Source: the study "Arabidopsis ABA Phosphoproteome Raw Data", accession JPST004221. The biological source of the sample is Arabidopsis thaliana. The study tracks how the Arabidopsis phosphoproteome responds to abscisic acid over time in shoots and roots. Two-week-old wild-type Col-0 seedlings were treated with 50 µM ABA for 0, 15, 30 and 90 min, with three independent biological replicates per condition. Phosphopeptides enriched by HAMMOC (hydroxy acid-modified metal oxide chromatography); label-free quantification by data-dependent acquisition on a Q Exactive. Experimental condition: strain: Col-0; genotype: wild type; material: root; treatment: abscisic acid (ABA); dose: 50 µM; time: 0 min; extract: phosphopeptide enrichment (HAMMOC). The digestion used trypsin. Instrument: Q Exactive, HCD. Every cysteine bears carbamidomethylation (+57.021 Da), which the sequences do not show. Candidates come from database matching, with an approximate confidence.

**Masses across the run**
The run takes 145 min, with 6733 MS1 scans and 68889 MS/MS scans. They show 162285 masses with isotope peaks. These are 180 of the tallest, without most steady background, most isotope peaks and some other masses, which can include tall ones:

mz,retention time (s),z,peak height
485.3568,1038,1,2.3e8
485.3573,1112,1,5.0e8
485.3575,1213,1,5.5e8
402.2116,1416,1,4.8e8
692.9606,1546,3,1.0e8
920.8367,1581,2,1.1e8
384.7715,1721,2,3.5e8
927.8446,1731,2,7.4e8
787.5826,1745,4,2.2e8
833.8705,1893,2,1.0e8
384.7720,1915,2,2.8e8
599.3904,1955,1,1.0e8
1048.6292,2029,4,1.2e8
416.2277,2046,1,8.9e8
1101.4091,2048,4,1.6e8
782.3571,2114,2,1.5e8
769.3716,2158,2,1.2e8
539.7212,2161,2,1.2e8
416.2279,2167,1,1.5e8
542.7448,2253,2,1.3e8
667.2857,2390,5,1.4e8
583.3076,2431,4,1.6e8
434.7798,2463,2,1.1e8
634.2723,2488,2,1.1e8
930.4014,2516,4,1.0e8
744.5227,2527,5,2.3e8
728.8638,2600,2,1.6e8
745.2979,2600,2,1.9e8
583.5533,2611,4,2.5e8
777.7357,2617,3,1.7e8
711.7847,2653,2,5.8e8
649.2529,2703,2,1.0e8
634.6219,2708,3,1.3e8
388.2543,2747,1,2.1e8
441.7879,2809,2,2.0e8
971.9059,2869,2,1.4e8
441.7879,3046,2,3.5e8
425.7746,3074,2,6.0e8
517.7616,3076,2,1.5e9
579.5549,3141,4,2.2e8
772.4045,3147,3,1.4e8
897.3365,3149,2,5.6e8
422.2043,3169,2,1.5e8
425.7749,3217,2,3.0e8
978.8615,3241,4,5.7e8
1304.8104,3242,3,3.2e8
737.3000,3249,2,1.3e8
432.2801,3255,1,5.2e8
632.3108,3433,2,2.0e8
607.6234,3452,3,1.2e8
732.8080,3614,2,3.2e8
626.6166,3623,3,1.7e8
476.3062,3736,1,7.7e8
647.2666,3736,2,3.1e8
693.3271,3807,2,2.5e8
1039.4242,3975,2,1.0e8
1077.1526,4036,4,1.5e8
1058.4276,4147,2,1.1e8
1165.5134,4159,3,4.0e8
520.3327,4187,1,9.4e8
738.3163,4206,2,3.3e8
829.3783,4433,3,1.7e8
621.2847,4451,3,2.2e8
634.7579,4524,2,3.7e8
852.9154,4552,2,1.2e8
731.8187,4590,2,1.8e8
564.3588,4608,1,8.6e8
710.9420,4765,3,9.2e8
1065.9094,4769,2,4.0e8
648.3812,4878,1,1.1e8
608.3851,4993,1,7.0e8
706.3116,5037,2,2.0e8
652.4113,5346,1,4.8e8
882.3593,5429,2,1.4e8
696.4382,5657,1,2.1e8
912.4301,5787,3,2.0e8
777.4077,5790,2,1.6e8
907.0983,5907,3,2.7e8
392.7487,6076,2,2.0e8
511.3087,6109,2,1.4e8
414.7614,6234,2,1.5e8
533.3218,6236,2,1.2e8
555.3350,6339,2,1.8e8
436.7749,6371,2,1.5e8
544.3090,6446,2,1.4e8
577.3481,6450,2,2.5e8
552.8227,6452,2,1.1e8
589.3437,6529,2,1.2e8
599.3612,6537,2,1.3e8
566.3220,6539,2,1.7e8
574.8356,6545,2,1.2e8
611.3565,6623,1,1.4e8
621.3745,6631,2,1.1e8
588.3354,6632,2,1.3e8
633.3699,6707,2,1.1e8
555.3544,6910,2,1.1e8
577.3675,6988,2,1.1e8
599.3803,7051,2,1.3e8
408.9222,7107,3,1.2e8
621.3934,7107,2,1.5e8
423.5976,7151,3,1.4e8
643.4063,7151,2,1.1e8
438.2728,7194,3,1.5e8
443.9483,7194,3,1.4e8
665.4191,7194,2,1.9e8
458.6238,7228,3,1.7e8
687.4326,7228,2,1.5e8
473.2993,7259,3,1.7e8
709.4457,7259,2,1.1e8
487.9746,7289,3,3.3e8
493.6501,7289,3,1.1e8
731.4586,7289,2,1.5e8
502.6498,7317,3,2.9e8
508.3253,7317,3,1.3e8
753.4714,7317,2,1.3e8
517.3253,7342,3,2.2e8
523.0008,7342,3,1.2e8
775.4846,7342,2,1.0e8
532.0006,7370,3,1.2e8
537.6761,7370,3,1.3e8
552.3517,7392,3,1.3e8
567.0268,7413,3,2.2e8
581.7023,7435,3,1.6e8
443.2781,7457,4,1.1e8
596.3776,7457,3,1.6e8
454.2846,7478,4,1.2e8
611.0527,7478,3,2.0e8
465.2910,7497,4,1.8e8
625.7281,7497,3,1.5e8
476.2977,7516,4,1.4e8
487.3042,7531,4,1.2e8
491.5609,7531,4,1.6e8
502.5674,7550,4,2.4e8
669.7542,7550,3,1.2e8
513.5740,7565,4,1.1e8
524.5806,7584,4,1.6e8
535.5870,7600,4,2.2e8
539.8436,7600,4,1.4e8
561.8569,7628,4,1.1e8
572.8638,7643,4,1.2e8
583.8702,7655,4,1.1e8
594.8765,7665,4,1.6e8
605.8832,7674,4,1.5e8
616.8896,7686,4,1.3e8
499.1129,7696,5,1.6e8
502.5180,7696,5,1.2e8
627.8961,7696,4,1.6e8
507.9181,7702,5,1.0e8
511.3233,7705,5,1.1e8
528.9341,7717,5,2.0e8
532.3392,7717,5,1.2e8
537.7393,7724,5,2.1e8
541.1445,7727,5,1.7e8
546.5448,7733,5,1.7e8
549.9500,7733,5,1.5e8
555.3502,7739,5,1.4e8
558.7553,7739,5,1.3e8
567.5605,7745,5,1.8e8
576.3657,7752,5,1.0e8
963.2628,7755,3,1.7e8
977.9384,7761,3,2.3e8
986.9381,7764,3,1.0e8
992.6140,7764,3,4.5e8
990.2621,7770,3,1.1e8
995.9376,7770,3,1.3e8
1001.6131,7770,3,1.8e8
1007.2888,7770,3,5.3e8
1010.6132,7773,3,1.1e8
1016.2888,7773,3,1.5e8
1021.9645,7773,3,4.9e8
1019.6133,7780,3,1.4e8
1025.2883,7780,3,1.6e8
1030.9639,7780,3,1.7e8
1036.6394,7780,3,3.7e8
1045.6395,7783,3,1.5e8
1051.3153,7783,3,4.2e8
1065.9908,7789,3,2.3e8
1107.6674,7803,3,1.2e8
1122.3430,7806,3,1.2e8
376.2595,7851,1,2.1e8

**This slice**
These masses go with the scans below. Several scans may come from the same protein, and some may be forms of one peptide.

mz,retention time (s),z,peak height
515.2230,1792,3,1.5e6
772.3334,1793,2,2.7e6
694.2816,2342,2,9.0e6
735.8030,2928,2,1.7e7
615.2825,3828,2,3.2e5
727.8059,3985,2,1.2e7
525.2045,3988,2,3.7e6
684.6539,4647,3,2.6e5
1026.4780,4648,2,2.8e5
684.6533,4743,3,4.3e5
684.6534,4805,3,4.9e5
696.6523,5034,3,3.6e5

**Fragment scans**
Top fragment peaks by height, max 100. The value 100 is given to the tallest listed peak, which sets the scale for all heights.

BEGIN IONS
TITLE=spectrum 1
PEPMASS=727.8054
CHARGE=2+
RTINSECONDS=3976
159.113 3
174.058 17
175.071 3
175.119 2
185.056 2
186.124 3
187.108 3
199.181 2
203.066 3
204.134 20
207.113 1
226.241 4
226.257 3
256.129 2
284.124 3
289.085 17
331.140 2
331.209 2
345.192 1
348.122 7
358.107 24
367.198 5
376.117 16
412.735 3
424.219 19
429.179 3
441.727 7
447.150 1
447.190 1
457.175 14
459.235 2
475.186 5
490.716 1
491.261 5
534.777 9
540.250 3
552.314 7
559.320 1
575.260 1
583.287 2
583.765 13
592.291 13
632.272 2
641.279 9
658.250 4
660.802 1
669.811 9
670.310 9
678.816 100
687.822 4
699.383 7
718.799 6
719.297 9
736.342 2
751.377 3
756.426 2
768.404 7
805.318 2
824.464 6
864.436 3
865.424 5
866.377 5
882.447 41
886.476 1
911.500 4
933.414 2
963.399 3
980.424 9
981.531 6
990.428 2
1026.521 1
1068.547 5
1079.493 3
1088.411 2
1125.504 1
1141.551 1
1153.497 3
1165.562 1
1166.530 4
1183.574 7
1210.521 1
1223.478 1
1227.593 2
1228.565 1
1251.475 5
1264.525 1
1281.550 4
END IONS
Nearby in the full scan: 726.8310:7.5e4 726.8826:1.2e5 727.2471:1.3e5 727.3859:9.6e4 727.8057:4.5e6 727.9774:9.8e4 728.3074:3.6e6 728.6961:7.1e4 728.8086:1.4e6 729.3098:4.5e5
Match: (+42.01)-MDSVNS(+79.97)FKGYGK
Chance of being right: 0.99
Protein: Pectinesterase 1 (PME1, Q43867)
Labelled peaks: 174.058 -> b1; 175.071 -> int DS-CO; 185.056 -> int DS-H2O; 186.124 -> y2-H2O; 187.108 -> y2-NH3; 203.066 -> int DS; 204.134 -> y2; 289.085 -> b2; 348.122 -> a3; 358.107 -> b3-H2O; 367.198 -> y3; 376.117 -> b3; 424.219 -> y4; 441.727 -> y8-H3PO4^2; 447.190 -> a4; 457.175 -> b4-H2O; 475.186 -> b4; 490.716 -> y8^2; 491.261 -> y9-H3PO4^2; 534.777 -> y10-H3PO4^2; 540.250 -> y9^2; 552.314 -> y5; 583.765 -> y10^2; 592.291 -> y11-H3PO4^2; 632.272 -> y11-H2O^2; 641.279 -> y11^2; 658.250 -> b6-H3PO4; 678.816 -> p-H3PO4^2; 699.383 -> y6; 718.799 -> p-H2O^2; 719.297 -> p-NH3^2; 768.404 -> y7-H3PO4; 805.318 -> b7-H3PO4; 866.377 -> y7; 882.447 -> y8-H3PO4; 933.414 -> b8-H3PO4; 963.399 -> y8-NH3; 980.424 -> y8; 990.428 -> b9-H3PO4; 1068.547 -> y10-H3PO4; 1079.493 -> y9; 1088.411 -> b9; 1153.497 -> b10-H3PO4; 1166.530 -> y10; 1183.574 -> y11-H3PO4; 1210.521 -> b11-H3PO4; 1223.478 -> a10; 1251.475 -> b10; 1264.525 -> y11-NH3; 1281.550 -> y11

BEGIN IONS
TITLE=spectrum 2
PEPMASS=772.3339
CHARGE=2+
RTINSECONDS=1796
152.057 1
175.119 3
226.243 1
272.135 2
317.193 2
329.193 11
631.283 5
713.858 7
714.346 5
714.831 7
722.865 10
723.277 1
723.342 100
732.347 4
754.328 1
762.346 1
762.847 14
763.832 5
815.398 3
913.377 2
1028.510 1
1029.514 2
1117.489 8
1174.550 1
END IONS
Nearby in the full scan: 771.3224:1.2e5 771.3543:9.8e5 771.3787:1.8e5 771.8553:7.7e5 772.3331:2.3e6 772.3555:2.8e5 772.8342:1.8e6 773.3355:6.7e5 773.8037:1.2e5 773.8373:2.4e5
Match: no reliable match

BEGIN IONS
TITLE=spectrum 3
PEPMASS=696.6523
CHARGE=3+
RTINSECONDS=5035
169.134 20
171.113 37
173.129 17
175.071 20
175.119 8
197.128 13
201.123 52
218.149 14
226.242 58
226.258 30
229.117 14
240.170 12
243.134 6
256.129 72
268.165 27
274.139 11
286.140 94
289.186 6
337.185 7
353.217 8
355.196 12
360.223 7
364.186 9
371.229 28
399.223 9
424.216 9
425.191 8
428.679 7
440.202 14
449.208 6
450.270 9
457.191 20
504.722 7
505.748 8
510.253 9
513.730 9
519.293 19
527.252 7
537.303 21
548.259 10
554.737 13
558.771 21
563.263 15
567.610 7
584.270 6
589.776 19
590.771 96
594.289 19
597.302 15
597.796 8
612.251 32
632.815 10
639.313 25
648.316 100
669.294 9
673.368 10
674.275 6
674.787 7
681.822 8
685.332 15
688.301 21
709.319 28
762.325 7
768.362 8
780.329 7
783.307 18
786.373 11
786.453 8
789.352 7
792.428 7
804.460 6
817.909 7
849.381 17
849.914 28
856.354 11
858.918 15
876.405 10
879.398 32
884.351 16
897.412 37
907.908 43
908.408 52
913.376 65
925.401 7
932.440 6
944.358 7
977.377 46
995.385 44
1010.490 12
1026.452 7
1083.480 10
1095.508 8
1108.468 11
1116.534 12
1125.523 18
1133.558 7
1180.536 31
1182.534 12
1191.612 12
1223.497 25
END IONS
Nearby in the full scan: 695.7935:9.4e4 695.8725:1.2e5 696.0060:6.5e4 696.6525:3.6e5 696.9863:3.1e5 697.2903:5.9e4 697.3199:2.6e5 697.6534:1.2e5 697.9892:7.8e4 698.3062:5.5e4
Match: SSVPVASS(+79.97)LPGIGM(+15.99)DSM(+15.99)AAAK
Chance of being right: 0.70
Other possibilities: SSVPVAS(+79.97)SLPGIGM(+15.99)DSM(+15.99)AAAK - 0.25
Too few site-determining ions to place the modification firmly.
Protein: Translation initiation factor eIF2B subunit delta (At5g38640, A0A654G655)
Labelled peaks, taking the likeliest candidate: 175.071 -> b2; 201.123 -> y2-NH3; 218.149 -> y2; 256.129 -> b3-H2O; 268.165 -> int PVA; 274.139 -> b3; 289.186 -> y3; 355.196 -> int PVAS; 360.223 -> y4; 425.191 -> y9-CH4SO^2; 428.679 -> y8^2; 457.191 -> y9^2; 504.722 -> y10-H2O^2; 513.730 -> y10^2; 558.771 -> y12-CH4SO^2; 590.771 -> y12^2; 594.289 -> y6; 681.822 -> y14-H3PO4^2; 709.319 -> y7; 849.381 -> y9-CH4SO; 856.354 -> y8; 858.918 -> y18-H3PO4^2; 907.908 -> y18^2; 908.408 -> b9; 913.376 -> y9; 1026.452 -> y10; 1083.480 -> y11; 1116.534 -> y12-CH4SO; 1180.536 -> y12

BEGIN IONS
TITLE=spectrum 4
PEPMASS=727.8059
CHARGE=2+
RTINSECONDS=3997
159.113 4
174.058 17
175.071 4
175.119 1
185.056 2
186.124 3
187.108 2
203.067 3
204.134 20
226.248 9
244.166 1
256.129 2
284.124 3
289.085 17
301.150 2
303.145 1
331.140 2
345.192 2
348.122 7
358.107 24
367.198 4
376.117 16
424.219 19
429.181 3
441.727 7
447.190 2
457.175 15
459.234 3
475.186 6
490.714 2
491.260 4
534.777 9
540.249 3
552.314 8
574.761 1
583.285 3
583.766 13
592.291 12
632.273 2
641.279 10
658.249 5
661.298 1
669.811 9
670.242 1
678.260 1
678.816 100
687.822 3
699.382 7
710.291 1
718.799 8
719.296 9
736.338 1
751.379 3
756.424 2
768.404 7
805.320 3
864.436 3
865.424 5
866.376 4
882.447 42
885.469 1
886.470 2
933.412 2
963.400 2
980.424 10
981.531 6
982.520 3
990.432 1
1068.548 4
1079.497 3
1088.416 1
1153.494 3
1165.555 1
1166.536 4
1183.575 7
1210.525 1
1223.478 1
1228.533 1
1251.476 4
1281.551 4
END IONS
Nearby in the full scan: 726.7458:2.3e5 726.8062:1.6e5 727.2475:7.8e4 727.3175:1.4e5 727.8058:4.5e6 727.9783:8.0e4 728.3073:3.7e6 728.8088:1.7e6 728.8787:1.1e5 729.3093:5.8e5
The same precursor as scan 1 and at about the same time. Recurring here: that scan's y7, y8, y8^2, y9, y9^2, y10^2, y11 and y11^2.
Match: (+42.01)-MDSVNS(+79.97)FKGYGK
Chance of being right: 0.99
Protein: Pectinesterase 1 (PME1, Q43867)
Labelled peaks: 174.058 -> b1; 175.071 -> int DS-CO; 185.056 -> int DS-H2O; 186.124 -> y2-H2O; 187.108 -> y2-NH3; 203.067 -> int DS; 204.134 -> y2; 289.085 -> b2; 301.150 -> int SVN; 348.122 -> a3; 358.107 -> b3-H2O; 367.198 -> y3; 376.117 -> b3; 424.219 -> y4; 441.727 -> y8-H3PO4^2; 447.190 -> a4; 457.175 -> b4-H2O; 475.186 -> b4; 490.714 -> y8^2; 491.260 -> y9-H3PO4^2; 534.777 -> y10-H3PO4^2; 540.249 -> y9^2; 552.314 -> y5; 574.761 -> y10-H2O^2; 583.766 -> y10^2; 592.291 -> y11-H3PO4^2; 632.273 -> y11-H2O^2; 641.279 -> y11^2; 658.249 -> b6-H3PO4; 678.816 -> p-H3PO4^2; 699.382 -> y6; 718.799 -> p-H2O^2; 719.296 -> p-NH3^2; 768.404 -> y7-H3PO4; 805.320 -> b7-H3PO4; 866.376 -> y7; 882.447 -> y8-H3PO4; 933.412 -> b8-H3PO4; 963.400 -> y8-NH3; 980.424 -> y8; 990.432 -> b9-H3PO4; 1068.548 -> y10-H3PO4; 1079.497 -> y9; 1088.416 -> b9; 1153.494 -> b10-H3PO4; 1183.575 -> y11-H3PO4; 1210.525 -> b11-H3PO4; 1223.478 -> a10; 1251.476 -> b10; 1281.551 -> y11

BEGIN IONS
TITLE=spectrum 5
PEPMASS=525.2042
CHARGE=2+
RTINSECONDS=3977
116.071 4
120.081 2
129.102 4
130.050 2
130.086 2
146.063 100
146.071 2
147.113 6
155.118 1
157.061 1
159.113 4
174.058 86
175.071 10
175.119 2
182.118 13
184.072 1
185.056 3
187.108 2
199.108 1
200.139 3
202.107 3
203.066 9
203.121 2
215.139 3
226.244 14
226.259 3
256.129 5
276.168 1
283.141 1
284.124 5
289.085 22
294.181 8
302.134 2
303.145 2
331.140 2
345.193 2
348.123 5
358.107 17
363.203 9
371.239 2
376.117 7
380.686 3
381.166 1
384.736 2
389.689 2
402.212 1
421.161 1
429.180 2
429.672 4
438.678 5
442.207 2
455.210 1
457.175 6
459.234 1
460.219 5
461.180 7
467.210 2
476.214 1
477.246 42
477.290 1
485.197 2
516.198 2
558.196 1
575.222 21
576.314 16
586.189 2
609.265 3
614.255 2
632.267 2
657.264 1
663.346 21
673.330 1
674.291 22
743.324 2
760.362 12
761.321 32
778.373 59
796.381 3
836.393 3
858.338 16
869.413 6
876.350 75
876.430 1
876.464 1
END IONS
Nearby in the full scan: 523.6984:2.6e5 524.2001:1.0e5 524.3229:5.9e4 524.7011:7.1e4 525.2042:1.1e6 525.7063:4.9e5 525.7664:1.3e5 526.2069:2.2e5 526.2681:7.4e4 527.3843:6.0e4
Compared with scan 1, this peptide measures about 405.20 Da lighter. The peaks in common include scan 1's b1, b2 and b3. Moved by the same mass: scan 1's y5 to 147.113 (y1 here), y6 to 294.181 (y2 here), y7 to 461.180 (y3 here), y8 to 575.222 (y4 here), y9 to 674.291 (y5 here).
Match: (+42.01)-MDSVNS(+79.97)FK
Chance of being right: 0.99
Protein: Pectinesterase 1 (PME1, Q43867)
Labelled peaks: 120.081 -> F immonium; 129.102 -> y1-H2O; 130.086 -> y1-NH3; 146.063 -> a1; 147.113 -> y1; 159.113 -> int SV-CO; 174.058 -> b1; 175.071 -> int DS-CO; 185.056 -> int DS-H2O; 187.108 -> int SV; 203.066 -> int DS; 284.124 -> int DSV-H2O; 289.085 -> b2; 294.181 -> y2; 302.134 -> int DSV; 348.123 -> a3; 358.107 -> b3-H2O; 363.203 -> y3-H3PO4; 376.117 -> b3; 381.166 -> y6^2; 389.689 -> y7-H3PO4^2; 429.672 -> y7-H2O^2; 438.678 -> y7^2; 457.175 -> b4-H2O; 461.180 -> y3; 476.214 -> p-H3PO4^2; 477.246 -> y4-H3PO4; 516.198 -> p-H2O^2; 558.196 -> y4-NH3; 575.222 -> y4; 576.314 -> y5-H3PO4; 657.264 -> y5-NH3; 663.346 -> y6-H3PO4; 674.291 -> y5; 761.321 -> y6; 778.373 -> y7-H3PO4; 858.338 -> y7-H2O; 876.350 -> y7

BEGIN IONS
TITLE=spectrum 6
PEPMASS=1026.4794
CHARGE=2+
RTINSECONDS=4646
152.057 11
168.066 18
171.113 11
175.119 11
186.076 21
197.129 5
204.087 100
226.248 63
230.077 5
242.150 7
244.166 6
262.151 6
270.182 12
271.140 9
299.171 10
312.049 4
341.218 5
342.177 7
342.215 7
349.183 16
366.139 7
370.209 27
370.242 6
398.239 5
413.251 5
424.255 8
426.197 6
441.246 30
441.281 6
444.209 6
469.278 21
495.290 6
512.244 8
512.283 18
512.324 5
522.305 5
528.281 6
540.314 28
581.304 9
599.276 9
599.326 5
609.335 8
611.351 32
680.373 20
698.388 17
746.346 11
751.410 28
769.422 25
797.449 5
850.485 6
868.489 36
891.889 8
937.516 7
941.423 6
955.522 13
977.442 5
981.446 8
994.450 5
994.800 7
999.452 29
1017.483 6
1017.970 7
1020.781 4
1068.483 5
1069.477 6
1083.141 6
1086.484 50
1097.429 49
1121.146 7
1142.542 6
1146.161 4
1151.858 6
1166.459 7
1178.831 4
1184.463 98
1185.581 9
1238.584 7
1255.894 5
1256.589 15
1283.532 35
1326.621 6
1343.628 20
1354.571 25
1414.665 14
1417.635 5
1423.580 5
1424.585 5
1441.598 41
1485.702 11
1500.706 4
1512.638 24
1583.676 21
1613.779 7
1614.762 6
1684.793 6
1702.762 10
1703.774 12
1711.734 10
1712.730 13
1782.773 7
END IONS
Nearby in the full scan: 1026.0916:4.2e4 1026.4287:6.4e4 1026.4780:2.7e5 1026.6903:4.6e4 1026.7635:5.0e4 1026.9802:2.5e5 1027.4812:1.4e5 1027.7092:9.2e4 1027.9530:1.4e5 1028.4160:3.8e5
Match: VAVAGAAASAVSPSS(+79.97)FSYSSR
Chance of being right: 0.65
Other possibilities: VAVAGAAASAVSPS(+79.97)SFSYSSR - 0.35
Too few site-determining ions to place the modification firmly.
Protein: Translation initiation factor eIF2B subunit delta (At5g38640, A0A654G655)
Labelled peaks, taking the likeliest candidate: 171.113 -> b2; 175.119 -> y1; 242.150 -> int AVA; 262.151 -> y2; 270.182 -> b3; 271.140 -> int AGAA; 299.171 -> int AVAG; 341.218 -> b4; 349.183 -> y3; 398.239 -> b5; 441.281 -> a6; 469.278 -> b6; 512.244 -> y4; 512.324 -> a7; 522.305 -> b7-H2O; 540.314 -> b7; 599.276 -> y5; 611.351 -> b8; 680.373 -> b9-H2O; 698.388 -> b9; 746.346 -> y6; 751.410 -> b10-H2O; 769.422 -> b10; 850.485 -> b11-H2O; 868.489 -> b11; 891.889 -> y18^2; 937.516 -> b12-H2O; 941.423 -> y19^2; 955.522 -> b12; 999.452 -> y9-H3PO4; 1017.970 -> p-NH3^2; 1086.484 -> y10-H3PO4; 1097.429 -> y9; 1166.459 -> y10-H2O; 1184.463 -> y10; 1256.589 -> y12-H3PO4; 1283.532 -> y11; 1343.628 -> y13-H3PO4; 1354.571 -> y12; 1414.665 -> y14-H3PO4; 1423.580 -> y13-H2O; 1424.585 -> y13-NH3; 1441.598 -> y13; 1485.702 -> y15-H3PO4; 1512.638 -> y14; 1583.676 -> y15; 1684.793 -> y18-H3PO4; 1703.774 -> b18; 1711.734 -> y17; 1712.730 -> y17 isotope; 1782.773 -> y18

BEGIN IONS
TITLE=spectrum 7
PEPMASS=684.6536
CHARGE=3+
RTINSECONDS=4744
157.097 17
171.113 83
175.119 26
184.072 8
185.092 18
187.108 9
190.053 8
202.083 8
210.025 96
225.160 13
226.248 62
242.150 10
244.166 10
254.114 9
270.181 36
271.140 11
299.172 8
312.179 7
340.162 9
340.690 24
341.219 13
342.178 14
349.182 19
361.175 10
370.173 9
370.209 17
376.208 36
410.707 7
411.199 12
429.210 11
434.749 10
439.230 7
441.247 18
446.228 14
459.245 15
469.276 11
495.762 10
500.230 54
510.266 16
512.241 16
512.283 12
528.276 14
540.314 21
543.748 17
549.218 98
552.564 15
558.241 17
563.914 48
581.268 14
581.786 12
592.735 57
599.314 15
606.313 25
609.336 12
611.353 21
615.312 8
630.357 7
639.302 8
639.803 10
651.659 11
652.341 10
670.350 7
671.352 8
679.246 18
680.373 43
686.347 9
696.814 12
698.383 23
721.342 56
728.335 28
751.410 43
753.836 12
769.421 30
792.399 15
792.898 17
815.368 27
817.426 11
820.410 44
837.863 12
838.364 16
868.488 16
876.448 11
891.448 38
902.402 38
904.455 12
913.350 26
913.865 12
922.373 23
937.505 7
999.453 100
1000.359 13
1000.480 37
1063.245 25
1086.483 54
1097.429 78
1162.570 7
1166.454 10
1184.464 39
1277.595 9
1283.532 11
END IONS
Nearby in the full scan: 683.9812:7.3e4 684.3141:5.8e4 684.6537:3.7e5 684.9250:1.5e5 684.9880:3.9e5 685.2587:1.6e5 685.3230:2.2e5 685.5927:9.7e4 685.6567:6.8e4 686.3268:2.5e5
Match: VAVAGAAASAVSPSSFS(+79.97)YSSR
Chance of being right: 0.98
Protein: Translation initiation factor eIF2B subunit delta (At5g38640, A0A654G655)
Labelled peaks: 157.097 -> int SP-CO; 171.113 -> b2; 175.119 -> y1; 185.092 -> int SP; 187.108 -> int VS; 242.150 -> int AVA; 270.181 -> b3; 271.140 -> int AGAA; 299.172 -> int AVAG; 341.219 -> b4; 349.182 -> y3; 469.276 -> b6; 500.230 -> y9-H3PO4^2; 512.241 -> y4; 540.314 -> b7; 543.748 -> y10-H3PO4^2; 549.218 -> y9^2; 581.268 -> y5-H3PO4; 592.735 -> y10^2; 611.353 -> b8; 679.246 -> y5; 680.373 -> b9-H2O; 698.383 -> b9; 728.335 -> y6-H3PO4; 751.410 -> b10-H2O; 769.421 -> b10; 815.368 -> y7-H3PO4; 868.488 -> b11; 902.402 -> y8-H3PO4; 913.350 -> y7; 937.505 -> b12-H2O; 999.453 -> y9-H3PO4; 1086.483 -> y10-H3PO4; 1097.429 -> y9; 1166.454 -> y10-H2O; 1184.464 -> y10; 1283.532 -> y11

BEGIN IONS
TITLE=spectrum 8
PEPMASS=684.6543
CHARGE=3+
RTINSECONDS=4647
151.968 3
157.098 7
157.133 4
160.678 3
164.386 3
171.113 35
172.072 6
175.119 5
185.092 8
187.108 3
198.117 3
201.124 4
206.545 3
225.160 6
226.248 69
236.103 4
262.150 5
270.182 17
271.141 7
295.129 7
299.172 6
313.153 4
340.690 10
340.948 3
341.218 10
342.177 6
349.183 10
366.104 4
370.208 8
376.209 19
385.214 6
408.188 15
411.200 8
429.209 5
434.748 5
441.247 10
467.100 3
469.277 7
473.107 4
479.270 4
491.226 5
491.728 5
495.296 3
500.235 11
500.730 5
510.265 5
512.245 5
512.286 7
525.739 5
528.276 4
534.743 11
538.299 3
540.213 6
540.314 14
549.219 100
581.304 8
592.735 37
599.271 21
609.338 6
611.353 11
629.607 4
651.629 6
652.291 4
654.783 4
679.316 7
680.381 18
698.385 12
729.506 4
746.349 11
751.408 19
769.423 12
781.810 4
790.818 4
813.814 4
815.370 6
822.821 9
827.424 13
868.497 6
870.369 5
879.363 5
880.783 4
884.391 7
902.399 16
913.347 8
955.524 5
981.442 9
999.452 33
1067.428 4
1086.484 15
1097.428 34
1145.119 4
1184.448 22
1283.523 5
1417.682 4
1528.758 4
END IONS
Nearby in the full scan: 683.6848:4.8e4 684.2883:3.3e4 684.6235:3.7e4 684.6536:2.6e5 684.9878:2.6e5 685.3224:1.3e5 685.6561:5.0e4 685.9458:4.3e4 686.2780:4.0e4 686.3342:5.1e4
Same precursor as scan 7, but 2 min earlier. A modification may sit on another residue here, which would move the fragments between the two sites. Recurring here: that scan's y3, y4, y7, y9, y9^2, y10, y10^2 and y11.
Match: VAVAGAAASAVSPSS(+79.97)FSYSSR
Chance of being right: 0.99
Protein: Translation initiation factor eIF2B subunit delta (At5g38640, A0A654G655)
Labelled peaks: 157.098 -> int SP-CO; 171.113 -> b2; 175.119 -> y1; 185.092 -> int SP; 187.108 -> int VS; 262.150 -> y2; 270.182 -> b3; 271.141 -> int AGAA; 299.172 -> int AVAG; 341.218 -> b4; 349.183 -> y3; 408.188 -> y7-H3PO4^2; 469.277 -> b6; 500.235 -> y9-H3PO4^2; 512.245 -> y4; 540.213 -> y9-H2O^2; 540.314 -> b7; 549.219 -> y9^2; 592.735 -> y10^2; 599.271 -> y5; 611.353 -> b8; 651.629 -> y20^3; 680.381 -> b9-H2O; 698.385 -> b9; 746.349 -> y6; 751.408 -> b10-H2O; 769.423 -> b10; 815.370 -> y7-H3PO4; 868.497 -> b11; 902.399 -> y8-H3PO4; 913.347 -> y7; 955.524 -> b12; 999.452 -> y9-H3PO4; 1086.484 -> y10-H3PO4; 1097.428 -> y9; 1184.448 -> y10; 1283.523 -> y11

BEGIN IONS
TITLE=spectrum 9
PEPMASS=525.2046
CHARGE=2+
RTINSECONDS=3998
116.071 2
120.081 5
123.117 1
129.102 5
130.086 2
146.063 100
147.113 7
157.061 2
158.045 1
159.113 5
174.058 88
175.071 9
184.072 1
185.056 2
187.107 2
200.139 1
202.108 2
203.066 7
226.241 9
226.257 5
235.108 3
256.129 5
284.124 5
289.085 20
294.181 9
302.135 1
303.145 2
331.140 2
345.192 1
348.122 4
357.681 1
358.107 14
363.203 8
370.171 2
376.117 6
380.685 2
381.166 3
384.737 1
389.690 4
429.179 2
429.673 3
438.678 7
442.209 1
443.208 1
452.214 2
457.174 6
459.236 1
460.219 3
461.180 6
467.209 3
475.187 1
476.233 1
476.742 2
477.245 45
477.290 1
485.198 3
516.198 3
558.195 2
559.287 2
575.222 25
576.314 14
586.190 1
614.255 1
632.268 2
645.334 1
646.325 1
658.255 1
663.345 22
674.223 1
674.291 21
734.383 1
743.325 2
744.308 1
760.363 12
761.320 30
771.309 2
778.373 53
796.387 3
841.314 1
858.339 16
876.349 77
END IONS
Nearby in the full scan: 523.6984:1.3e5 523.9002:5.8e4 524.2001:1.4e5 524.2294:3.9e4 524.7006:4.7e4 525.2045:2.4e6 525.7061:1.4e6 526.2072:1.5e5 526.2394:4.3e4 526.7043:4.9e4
Same precursor as scan 5 and at about the same time. Recurring here: that scan's y2, y3, y4, y5, y6, y6^2, y7 and y7^2.
Match: (+42.01)-MDSVNS(+79.97)FK
Chance of being right: 0.99
Protein: Pectinesterase 1 (PME1, Q43867)
Labelled peaks: 120.081 -> F immonium; 129.102 -> y1-H2O; 130.086 -> y1-NH3; 146.063 -> a1; 147.113 -> y1; 159.113 -> int SV-CO; 174.058 -> b1; 175.071 -> int DS-CO; 185.056 -> int DS-H2O; 187.107 -> int SV; 203.066 -> int DS; 284.124 -> int DSV-H2O; 289.085 -> b2; 294.181 -> y2; 302.135 -> int DSV; 348.122 -> a3; 358.107 -> b3-H2O; 363.203 -> y3-H3PO4; 376.117 -> b3; 381.166 -> y6^2; 389.690 -> y7-H3PO4^2; 429.673 -> y7-H2O^2; 438.678 -> y7^2; 457.174 -> b4-H2O; 461.180 -> y3; 475.187 -> b4; 477.245 -> y4-H3PO4; 516.198 -> p-H2O^2; 558.195 -> y4-NH3; 575.222 -> y4; 576.314 -> y5-H3PO4; 658.255 -> b6-H3PO4; 663.345 -> y6-H3PO4; 674.291 -> y5; 761.320 -> y6; 778.373 -> y7-H3PO4; 858.339 -> y7-H2O; 876.349 -> y7

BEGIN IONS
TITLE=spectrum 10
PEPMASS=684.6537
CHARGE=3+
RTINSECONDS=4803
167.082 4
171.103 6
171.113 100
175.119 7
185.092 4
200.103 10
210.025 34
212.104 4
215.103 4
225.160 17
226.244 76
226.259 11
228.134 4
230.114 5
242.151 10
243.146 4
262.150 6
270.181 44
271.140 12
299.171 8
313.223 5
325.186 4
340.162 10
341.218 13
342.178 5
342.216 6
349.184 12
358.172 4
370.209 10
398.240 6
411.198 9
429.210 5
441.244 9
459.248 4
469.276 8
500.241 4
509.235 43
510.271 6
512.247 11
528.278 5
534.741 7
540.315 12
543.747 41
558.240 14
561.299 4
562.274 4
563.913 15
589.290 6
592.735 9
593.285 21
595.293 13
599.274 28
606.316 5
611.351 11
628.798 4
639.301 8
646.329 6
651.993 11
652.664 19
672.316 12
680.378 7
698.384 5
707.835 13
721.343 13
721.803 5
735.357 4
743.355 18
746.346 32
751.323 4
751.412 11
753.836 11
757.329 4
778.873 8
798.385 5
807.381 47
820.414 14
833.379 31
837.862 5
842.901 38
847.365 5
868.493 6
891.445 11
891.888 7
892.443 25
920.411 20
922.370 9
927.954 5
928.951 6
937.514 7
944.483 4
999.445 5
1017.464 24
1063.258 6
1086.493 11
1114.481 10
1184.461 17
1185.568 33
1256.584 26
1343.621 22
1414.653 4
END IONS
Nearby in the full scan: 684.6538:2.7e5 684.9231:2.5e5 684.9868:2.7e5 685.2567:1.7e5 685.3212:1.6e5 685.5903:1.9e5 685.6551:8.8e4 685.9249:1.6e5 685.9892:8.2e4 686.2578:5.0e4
The same precursor as scan 7. A modification may sit on another residue here, which would move the fragments between the two sites. Shared peaks include that scan's b8, b9, b11, y1, y3, y4, y10 and y10^2.
Match: VAVAGAAASAVS(+79.97)PSSFSYSSR
Chance of being right: 0.99
Protein: Translation initiation factor eIF2B subunit delta (At5g38640, A0A654G655)
Labelled peaks: 167.082 -> int PS-H2O; 171.113 -> b2; 175.119 -> y1; 185.092 -> int PS; 200.103 -> int AGA; 212.104 -> int AAS-H2O; 228.134 -> int VAG; 230.114 -> int AAS; 242.151 -> int AVA; 262.150 -> y2; 270.181 -> b3; 271.140 -> int AGAA; 299.171 -> int AVAG; 313.223 -> a4; 341.218 -> b4; 349.184 -> y3; 398.240 -> b5; 469.276 -> b6; 509.235 -> y9^2; 512.247 -> y4; 540.315 -> b7; 543.747 -> y10-H3PO4^2; 592.735 -> y10^2; 593.285 -> y11-H3PO4^2; 599.274 -> y5; 611.351 -> b8; 628.798 -> y12-H3PO4^2; 651.993 -> p-H3PO4^3; 672.316 -> y13-H3PO4^2; 680.378 -> b9-H2O; 698.384 -> b9; 707.835 -> y14-H3PO4^2; 743.355 -> y15-H3PO4^2; 746.346 -> y6; 751.412 -> b10-H2O; 778.873 -> y16-H3PO4^2; 807.381 -> y17-H3PO4^2; 833.379 -> y7; 842.901 -> y18-H3PO4^2; 847.365 -> y17-H2O^2; 868.493 -> b11; 891.888 -> y18^2; 892.443 -> y19-H3PO4^2; 920.411 -> y8; 927.954 -> y20-H3PO4^2; 937.514 -> b12-H3PO4; 999.445 -> y9-H2O; 1017.464 -> y9; 1086.493 -> y10-H3PO4; 1184.461 -> y10; 1256.584 -> y12-H3PO4; 1343.621 -> y13-H3PO4; 1414.653 -> y14-H3PO4

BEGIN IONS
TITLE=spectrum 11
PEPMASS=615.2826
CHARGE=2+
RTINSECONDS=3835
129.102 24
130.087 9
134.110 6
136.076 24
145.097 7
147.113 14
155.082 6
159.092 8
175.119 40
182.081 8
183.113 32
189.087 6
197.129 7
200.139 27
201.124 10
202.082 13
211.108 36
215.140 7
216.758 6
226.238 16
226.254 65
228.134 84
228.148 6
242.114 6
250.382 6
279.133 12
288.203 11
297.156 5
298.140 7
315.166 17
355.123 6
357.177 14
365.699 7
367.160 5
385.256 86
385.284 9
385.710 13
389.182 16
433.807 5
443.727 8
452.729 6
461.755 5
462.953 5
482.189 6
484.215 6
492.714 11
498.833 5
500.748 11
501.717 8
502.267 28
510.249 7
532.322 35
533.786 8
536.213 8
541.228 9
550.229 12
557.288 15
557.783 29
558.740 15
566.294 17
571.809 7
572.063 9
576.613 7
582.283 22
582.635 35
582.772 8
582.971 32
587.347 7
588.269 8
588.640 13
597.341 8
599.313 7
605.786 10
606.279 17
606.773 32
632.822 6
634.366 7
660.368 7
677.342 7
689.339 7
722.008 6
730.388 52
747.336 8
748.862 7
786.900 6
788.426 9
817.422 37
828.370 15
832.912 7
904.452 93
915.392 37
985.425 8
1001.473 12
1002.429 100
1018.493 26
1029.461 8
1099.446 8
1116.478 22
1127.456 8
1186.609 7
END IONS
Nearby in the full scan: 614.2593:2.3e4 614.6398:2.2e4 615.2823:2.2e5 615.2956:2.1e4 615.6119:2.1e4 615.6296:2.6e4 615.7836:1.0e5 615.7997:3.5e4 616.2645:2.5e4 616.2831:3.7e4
Match: LNSSDT(+79.97)FPLR
Chance of being right: 0.99
Protein: Translation initiation factor eIF2B subunit delta (At5g38640, A0A654G655)
Labelled peaks: 175.119 -> y1; 200.139 -> a2; 202.082 -> int NS; 211.108 -> b2-NH3; 228.134 -> b2; 288.203 -> y2; 297.156 -> b3-H2O; 298.140 -> b3-NH3; 315.166 -> b3; 357.177 -> y5^2; 365.699 -> y6-H3PO4^2; 385.256 -> y3; 452.729 -> y8-H3PO4^2; 492.714 -> y8-H2O^2; 501.717 -> y8^2; 532.322 -> y4; 550.229 -> y9-NH3^2; 558.740 -> y9^2; 566.294 -> p-H3PO4^2; 606.279 -> p-H2O^2; 606.773 -> p-NH3^2; 730.388 -> y6-H3PO4; 747.336 -> b7-H3PO4; 817.422 -> y7-H3PO4; 828.370 -> y6; 904.452 -> y8-H3PO4; 915.392 -> y7; 1002.429 -> y8; 1018.493 -> y9-H3PO4; 1099.446 -> y9-NH3; 1116.478 -> y9

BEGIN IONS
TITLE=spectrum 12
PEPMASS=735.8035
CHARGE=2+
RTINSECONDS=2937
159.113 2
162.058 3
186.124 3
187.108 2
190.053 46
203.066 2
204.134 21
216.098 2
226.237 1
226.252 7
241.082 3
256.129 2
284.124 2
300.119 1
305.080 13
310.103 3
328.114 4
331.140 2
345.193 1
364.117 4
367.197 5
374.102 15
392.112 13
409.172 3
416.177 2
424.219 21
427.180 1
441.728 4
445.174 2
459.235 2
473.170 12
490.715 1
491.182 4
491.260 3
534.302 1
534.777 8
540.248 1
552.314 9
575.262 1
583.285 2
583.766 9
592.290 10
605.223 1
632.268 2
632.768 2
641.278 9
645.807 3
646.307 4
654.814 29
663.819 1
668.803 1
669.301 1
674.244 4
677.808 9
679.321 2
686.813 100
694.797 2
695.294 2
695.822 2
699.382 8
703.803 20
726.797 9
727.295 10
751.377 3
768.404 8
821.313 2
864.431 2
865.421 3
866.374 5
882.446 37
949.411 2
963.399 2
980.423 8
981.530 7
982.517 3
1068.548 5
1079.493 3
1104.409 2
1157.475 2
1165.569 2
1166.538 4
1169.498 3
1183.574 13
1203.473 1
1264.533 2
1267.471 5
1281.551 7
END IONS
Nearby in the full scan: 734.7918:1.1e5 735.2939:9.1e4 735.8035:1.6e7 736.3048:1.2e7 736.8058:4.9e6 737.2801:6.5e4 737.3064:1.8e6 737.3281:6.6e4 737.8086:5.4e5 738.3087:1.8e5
Relative to scan 4, this peptide measures about 16.00 Da heavier. Shared peaks include scan 4's y7, y8, y8^2, y9, y9^2, y10^2, y11 and y11^2. Shifted by that mass: scan 4's b1 to 190.053, b2 to 305.080, b3 to 392.112, b4 to 491.182, b9 to 1104.409.
Match: (+42.01)-M(+15.99)DSVNS(+79.97)FKGYGK
Chance of being right: 0.99
Protein: Pectinesterase 1 (PME1, Q43867)
Labelled peaks: 162.058 -> a1; 186.124 -> y2-H2O; 187.108 -> y2-NH3; 190.053 -> b1; 203.066 -> int DS; 204.134 -> y2; 241.082 -> b2-CH4SO; 305.080 -> b2; 328.114 -> b3-CH4SO; 364.117 -> a3; 367.197 -> y3; 374.102 -> b3-H2O; 392.112 -> b3; 416.177 -> int DSVN; 424.219 -> y4; 427.180 -> b4-CH4SO; 441.728 -> y8-H3PO4^2; 473.170 -> b4-H2O; 490.715 -> y8^2; 491.182 -> b4; 491.260 -> y9-H3PO4^2; 534.777 -> y10-H3PO4^2; 540.248 -> y9^2; 552.314 -> y5; 583.766 -> y10^2; 592.290 -> y11-H3PO4^2; 605.223 -> b5; 632.268 -> y11-H2O^2; 632.768 -> y11-NH3^2; 641.278 -> y11^2; 674.244 -> b6-H3PO4; 686.813 -> p-H3PO4^2; 699.382 -> y6; 703.803 -> p-CH4SO^2; 726.797 -> p-H2O^2; 727.295 -> p-NH3^2; 768.404 -> y7-H3PO4; 821.313 -> b7-H3PO4; 866.374 -> y7; 882.446 -> y8-H3PO4; 949.411 -> b8-H3PO4; 963.399 -> y8-NH3; 980.423 -> y8; 1068.548 -> y10-H3PO4; 1079.493 -> y9; 1104.409 -> b9; 1169.498 -> b10-H3PO4; 1183.574 -> y11-H3PO4; 1203.473 -> b10-CH4SO; 1264.533 -> y11-NH3; 1267.471 -> b10; 1281.551 -> y11

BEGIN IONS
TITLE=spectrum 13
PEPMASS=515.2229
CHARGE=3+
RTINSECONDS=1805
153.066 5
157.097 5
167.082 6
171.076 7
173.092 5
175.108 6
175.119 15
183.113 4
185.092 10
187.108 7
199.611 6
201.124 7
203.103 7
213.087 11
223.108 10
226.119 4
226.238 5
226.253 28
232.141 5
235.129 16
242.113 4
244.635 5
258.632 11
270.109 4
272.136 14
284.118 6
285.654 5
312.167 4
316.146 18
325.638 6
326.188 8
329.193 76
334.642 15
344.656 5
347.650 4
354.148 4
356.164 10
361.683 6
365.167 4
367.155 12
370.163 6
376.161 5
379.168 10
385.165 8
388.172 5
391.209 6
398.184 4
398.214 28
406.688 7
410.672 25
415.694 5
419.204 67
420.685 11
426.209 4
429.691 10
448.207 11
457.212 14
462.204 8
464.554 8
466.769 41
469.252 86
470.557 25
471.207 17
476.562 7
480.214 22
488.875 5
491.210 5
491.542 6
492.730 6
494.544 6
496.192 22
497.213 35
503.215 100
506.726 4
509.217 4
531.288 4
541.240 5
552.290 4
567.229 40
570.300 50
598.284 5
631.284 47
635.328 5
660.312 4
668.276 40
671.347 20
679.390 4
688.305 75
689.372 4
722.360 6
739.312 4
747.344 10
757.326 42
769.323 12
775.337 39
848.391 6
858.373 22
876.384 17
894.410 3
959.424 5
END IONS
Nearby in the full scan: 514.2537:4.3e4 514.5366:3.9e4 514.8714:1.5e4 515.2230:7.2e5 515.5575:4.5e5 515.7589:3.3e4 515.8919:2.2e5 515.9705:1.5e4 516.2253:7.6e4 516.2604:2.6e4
Match: RDFPDGSTTAS(+79.97)PGR
Chance of being right: 0.99
Protein: Translation initiation factor eIF2B subunit delta (At5g38640, A0A654G655)
Labelled peaks: 173.092 -> int TA; 175.108 -> int TT-CO; 175.119 -> y1; 185.092 -> int PD-CO; 199.611 -> y4-H3PO4^2; 203.103 -> int TT; 213.087 -> int PD; 232.141 -> y2; 235.129 -> y5-H3PO4^2; 258.632 -> b4^2; 270.109 -> int PDG; 272.136 -> b2; 284.118 -> y5^2; 285.654 -> y6-H3PO4^2; 312.167 -> y3-NH3; 316.146 -> b5^2; 325.638 -> y6-H2O^2; 329.193 -> y3; 334.642 -> y6^2; 344.656 -> b6^2; 376.161 -> y7-H2O^2; 379.168 -> b7-H2O^2; 385.165 -> y7^2; 388.172 -> b7^2; 391.209 -> a3; 398.214 -> y4-H3PO4; 419.204 -> b3; 429.691 -> b8-H2O^2; 469.252 -> y5-H3PO4; 480.214 -> b9-H2O^2; 496.192 -> y4; 509.217 -> p-H2O^3; 567.229 -> y5; 570.300 -> y6-H3PO4; 631.284 -> b5; 660.312 -> a6; 668.276 -> y6; 671.347 -> y7-H3PO4; 688.305 -> b6; 747.344 -> a7; 757.326 -> b7-H2O; 769.323 -> y7; 775.337 -> b7; 848.391 -> a8; 858.373 -> b8-H2O; 876.384 -> b8; 959.424 -> b9-H2O

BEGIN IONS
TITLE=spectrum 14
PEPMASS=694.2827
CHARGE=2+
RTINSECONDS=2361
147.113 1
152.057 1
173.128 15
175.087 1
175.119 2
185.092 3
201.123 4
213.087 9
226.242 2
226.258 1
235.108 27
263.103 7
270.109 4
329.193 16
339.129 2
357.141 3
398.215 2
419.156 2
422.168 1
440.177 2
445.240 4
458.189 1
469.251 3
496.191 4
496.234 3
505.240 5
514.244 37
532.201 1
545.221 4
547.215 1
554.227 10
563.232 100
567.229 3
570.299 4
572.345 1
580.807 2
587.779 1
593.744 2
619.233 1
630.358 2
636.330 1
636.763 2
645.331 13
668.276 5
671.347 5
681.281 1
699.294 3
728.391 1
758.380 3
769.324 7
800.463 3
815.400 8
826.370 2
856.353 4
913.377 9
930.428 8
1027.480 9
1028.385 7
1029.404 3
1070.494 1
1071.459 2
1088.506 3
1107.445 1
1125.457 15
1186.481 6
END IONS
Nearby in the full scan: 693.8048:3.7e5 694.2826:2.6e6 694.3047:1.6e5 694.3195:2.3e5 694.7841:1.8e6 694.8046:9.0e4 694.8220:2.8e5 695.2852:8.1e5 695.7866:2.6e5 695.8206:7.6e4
Compared with scan 13, the neutral mass is about 156.10 Da lighter. Recurring here: scan 13's y1, y3, y4, y5, y6 and y7. Moved by the same mass: that scan's b3 to 263.103 (b2 here), b6 to 532.201 (b5 here), b7 to 619.233 (b6 here).
Match: DFPDGSTTAS(+79.97)PGR
Chance of being right: 0.99
Protein: Translation initiation factor eIF2B subunit delta (At5g38640, A0A654G655)
Labelled peaks: 175.119 -> y1; 185.092 -> int PD-CO; 213.087 -> int PD; 235.108 -> a2; 263.103 -> b2; 270.109 -> int PDG; 329.193 -> y3; 357.141 -> int PDGS; 398.215 -> y4-H3PO4; 458.189 -> int PDGST; 469.251 -> y5-H3PO4; 496.191 -> y4; 514.244 -> y11-H3PO4^2; 532.201 -> b5; 554.227 -> y11-H2O^2; 563.232 -> y11^2; 567.229 -> y5; 570.299 -> y6-H3PO4; 587.779 -> y12-H3PO4^2; 619.233 -> b6; 636.763 -> y12^2; 668.276 -> y6; 671.347 -> y7-H3PO4; 758.380 -> y8-H3PO4; 769.324 -> y7; 815.400 -> y9-H3PO4; 856.353 -> y8; 913.377 -> y9; 930.428 -> y10-H3PO4; 1027.480 -> y11-H3PO4; 1107.445 -> y11-H2O; 1125.457 -> y11

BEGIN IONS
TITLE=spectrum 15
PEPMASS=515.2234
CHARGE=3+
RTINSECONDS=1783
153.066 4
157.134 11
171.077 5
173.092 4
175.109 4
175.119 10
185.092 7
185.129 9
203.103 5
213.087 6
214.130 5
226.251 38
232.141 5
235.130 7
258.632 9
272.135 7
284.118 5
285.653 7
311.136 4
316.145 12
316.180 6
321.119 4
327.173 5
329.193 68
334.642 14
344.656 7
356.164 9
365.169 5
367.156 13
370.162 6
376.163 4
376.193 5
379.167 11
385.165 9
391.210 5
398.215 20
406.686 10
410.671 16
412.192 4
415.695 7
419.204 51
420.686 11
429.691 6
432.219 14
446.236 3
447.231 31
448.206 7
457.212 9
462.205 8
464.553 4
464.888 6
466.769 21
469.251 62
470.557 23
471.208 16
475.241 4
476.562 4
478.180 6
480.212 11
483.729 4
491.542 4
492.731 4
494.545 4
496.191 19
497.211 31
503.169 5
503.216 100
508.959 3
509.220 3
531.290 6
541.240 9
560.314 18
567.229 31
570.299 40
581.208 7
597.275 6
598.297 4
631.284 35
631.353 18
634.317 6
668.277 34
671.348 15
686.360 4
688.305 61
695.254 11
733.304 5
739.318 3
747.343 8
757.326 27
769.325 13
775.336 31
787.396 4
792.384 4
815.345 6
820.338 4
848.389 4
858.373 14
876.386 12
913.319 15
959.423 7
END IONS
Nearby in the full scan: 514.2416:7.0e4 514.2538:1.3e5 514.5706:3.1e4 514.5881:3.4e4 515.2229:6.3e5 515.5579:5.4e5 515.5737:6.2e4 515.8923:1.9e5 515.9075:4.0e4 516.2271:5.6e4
The same precursor as scan 13 and at about the same time. The peaks in common include scan 13's y3, y4, y5, y5^2, y6, y6^2, y7 and y7^2.
Match: RDFPDGSTTAS(+79.97)PGR
Chance of being right: 0.99
Protein: Translation initiation factor eIF2B subunit delta (At5g38640, A0A654G655)
Labelled peaks: 173.092 -> int TA; 175.109 -> int TT-CO; 175.119 -> y1; 185.092 -> int PD-CO; 203.103 -> int TT; 213.087 -> int PD; 214.130 -> y2-H2O; 232.141 -> y2; 235.130 -> y5-H3PO4^2; 258.632 -> b4^2; 272.135 -> b2; 284.118 -> y5^2; 285.653 -> y6-H3PO4^2; 316.145 -> b5^2; 329.193 -> y3; 334.642 -> y6^2; 344.656 -> b6^2; 376.163 -> y7-H2O^2; 379.167 -> b7-H2O^2; 385.165 -> y7^2; 391.210 -> a3; 398.215 -> y4-H3PO4; 419.204 -> b3; 429.691 -> b8-H2O^2; 469.251 -> y5-H3PO4; 478.180 -> y4-H2O; 480.212 -> b9-H2O^2; 496.191 -> y4; 509.220 -> p-H2O^3; 567.229 -> y5; 570.299 -> y6-H3PO4; 631.284 -> b5; 668.277 -> y6; 671.348 -> y7-H3PO4; 688.305 -> b6; 747.343 -> a7; 757.326 -> b7-H2O; 769.325 -> y7; 775.336 -> b7; 848.389 -> a8; 858.373 -> b8-H2O; 876.386 -> b8; 959.423 -> b9-H2O

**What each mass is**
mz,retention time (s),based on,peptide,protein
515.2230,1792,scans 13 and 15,RDFPDGSTTAS(+79.97)PGR,Translation initiation factor eIF2B subunit delta (A0A654G655)
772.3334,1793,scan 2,unknown,-
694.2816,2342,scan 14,DFPDGSTTAS(+79.97)PGR,Translation initiation factor eIF2B subunit delta (A0A654G655)
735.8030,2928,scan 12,(+42.01)-M(+15.99)DSVNS(+79.97)FKGYGK,PME1
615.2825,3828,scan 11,LNSSDT(+79.97)FPLR,Translation initiation factor eIF2B subunit delta (A0A654G655)
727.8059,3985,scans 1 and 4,(+42.01)-MDSVNS(+79.97)FKGYGK,PME1
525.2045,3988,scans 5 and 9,(+42.01)-MDSVNS(+79.97)FK,PME1
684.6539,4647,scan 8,VAVAGAAASAVSPSS(+79.97)FSYSSR,Translation initiation factor eIF2B subunit delta (A0A654G655)
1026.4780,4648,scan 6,VAVAGAAASAVSPSS(+79.97)FSYSSR (site uncertain),Translation initiation factor eIF2B subunit delta (A0A654G655)
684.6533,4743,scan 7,VAVAGAAASAVSPSSFS(+79.97)YSSR,Translation initiation factor eIF2B subunit delta (A0A654G655)
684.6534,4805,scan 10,VAVAGAAASAVS(+79.97)PSSFSYSSR,Translation initiation factor eIF2B subunit delta (A0A654G655)
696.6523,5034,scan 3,SSVPVASS(+79.97)LPGIGM(+15.99)DSM(+15.99)AAAK (site uncertain),Translation initiation factor eIF2B subunit delta (A0A654G655)

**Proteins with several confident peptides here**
- Scans 1, 4, 5, 9 and 12: 2 peptides of Pectinesterase 1 (PME1, Q43867). These scans cover residues 1-12 of its 586 residues.
- Scans 3, 6, 7, 8, 10, 11, 13, 14 and 15: 5 peptides of Translation initiation factor eIF2B subunit delta (At5g38640, A0A654G655). These scans cover residues 67-111 and 120-140 of its 642 residues.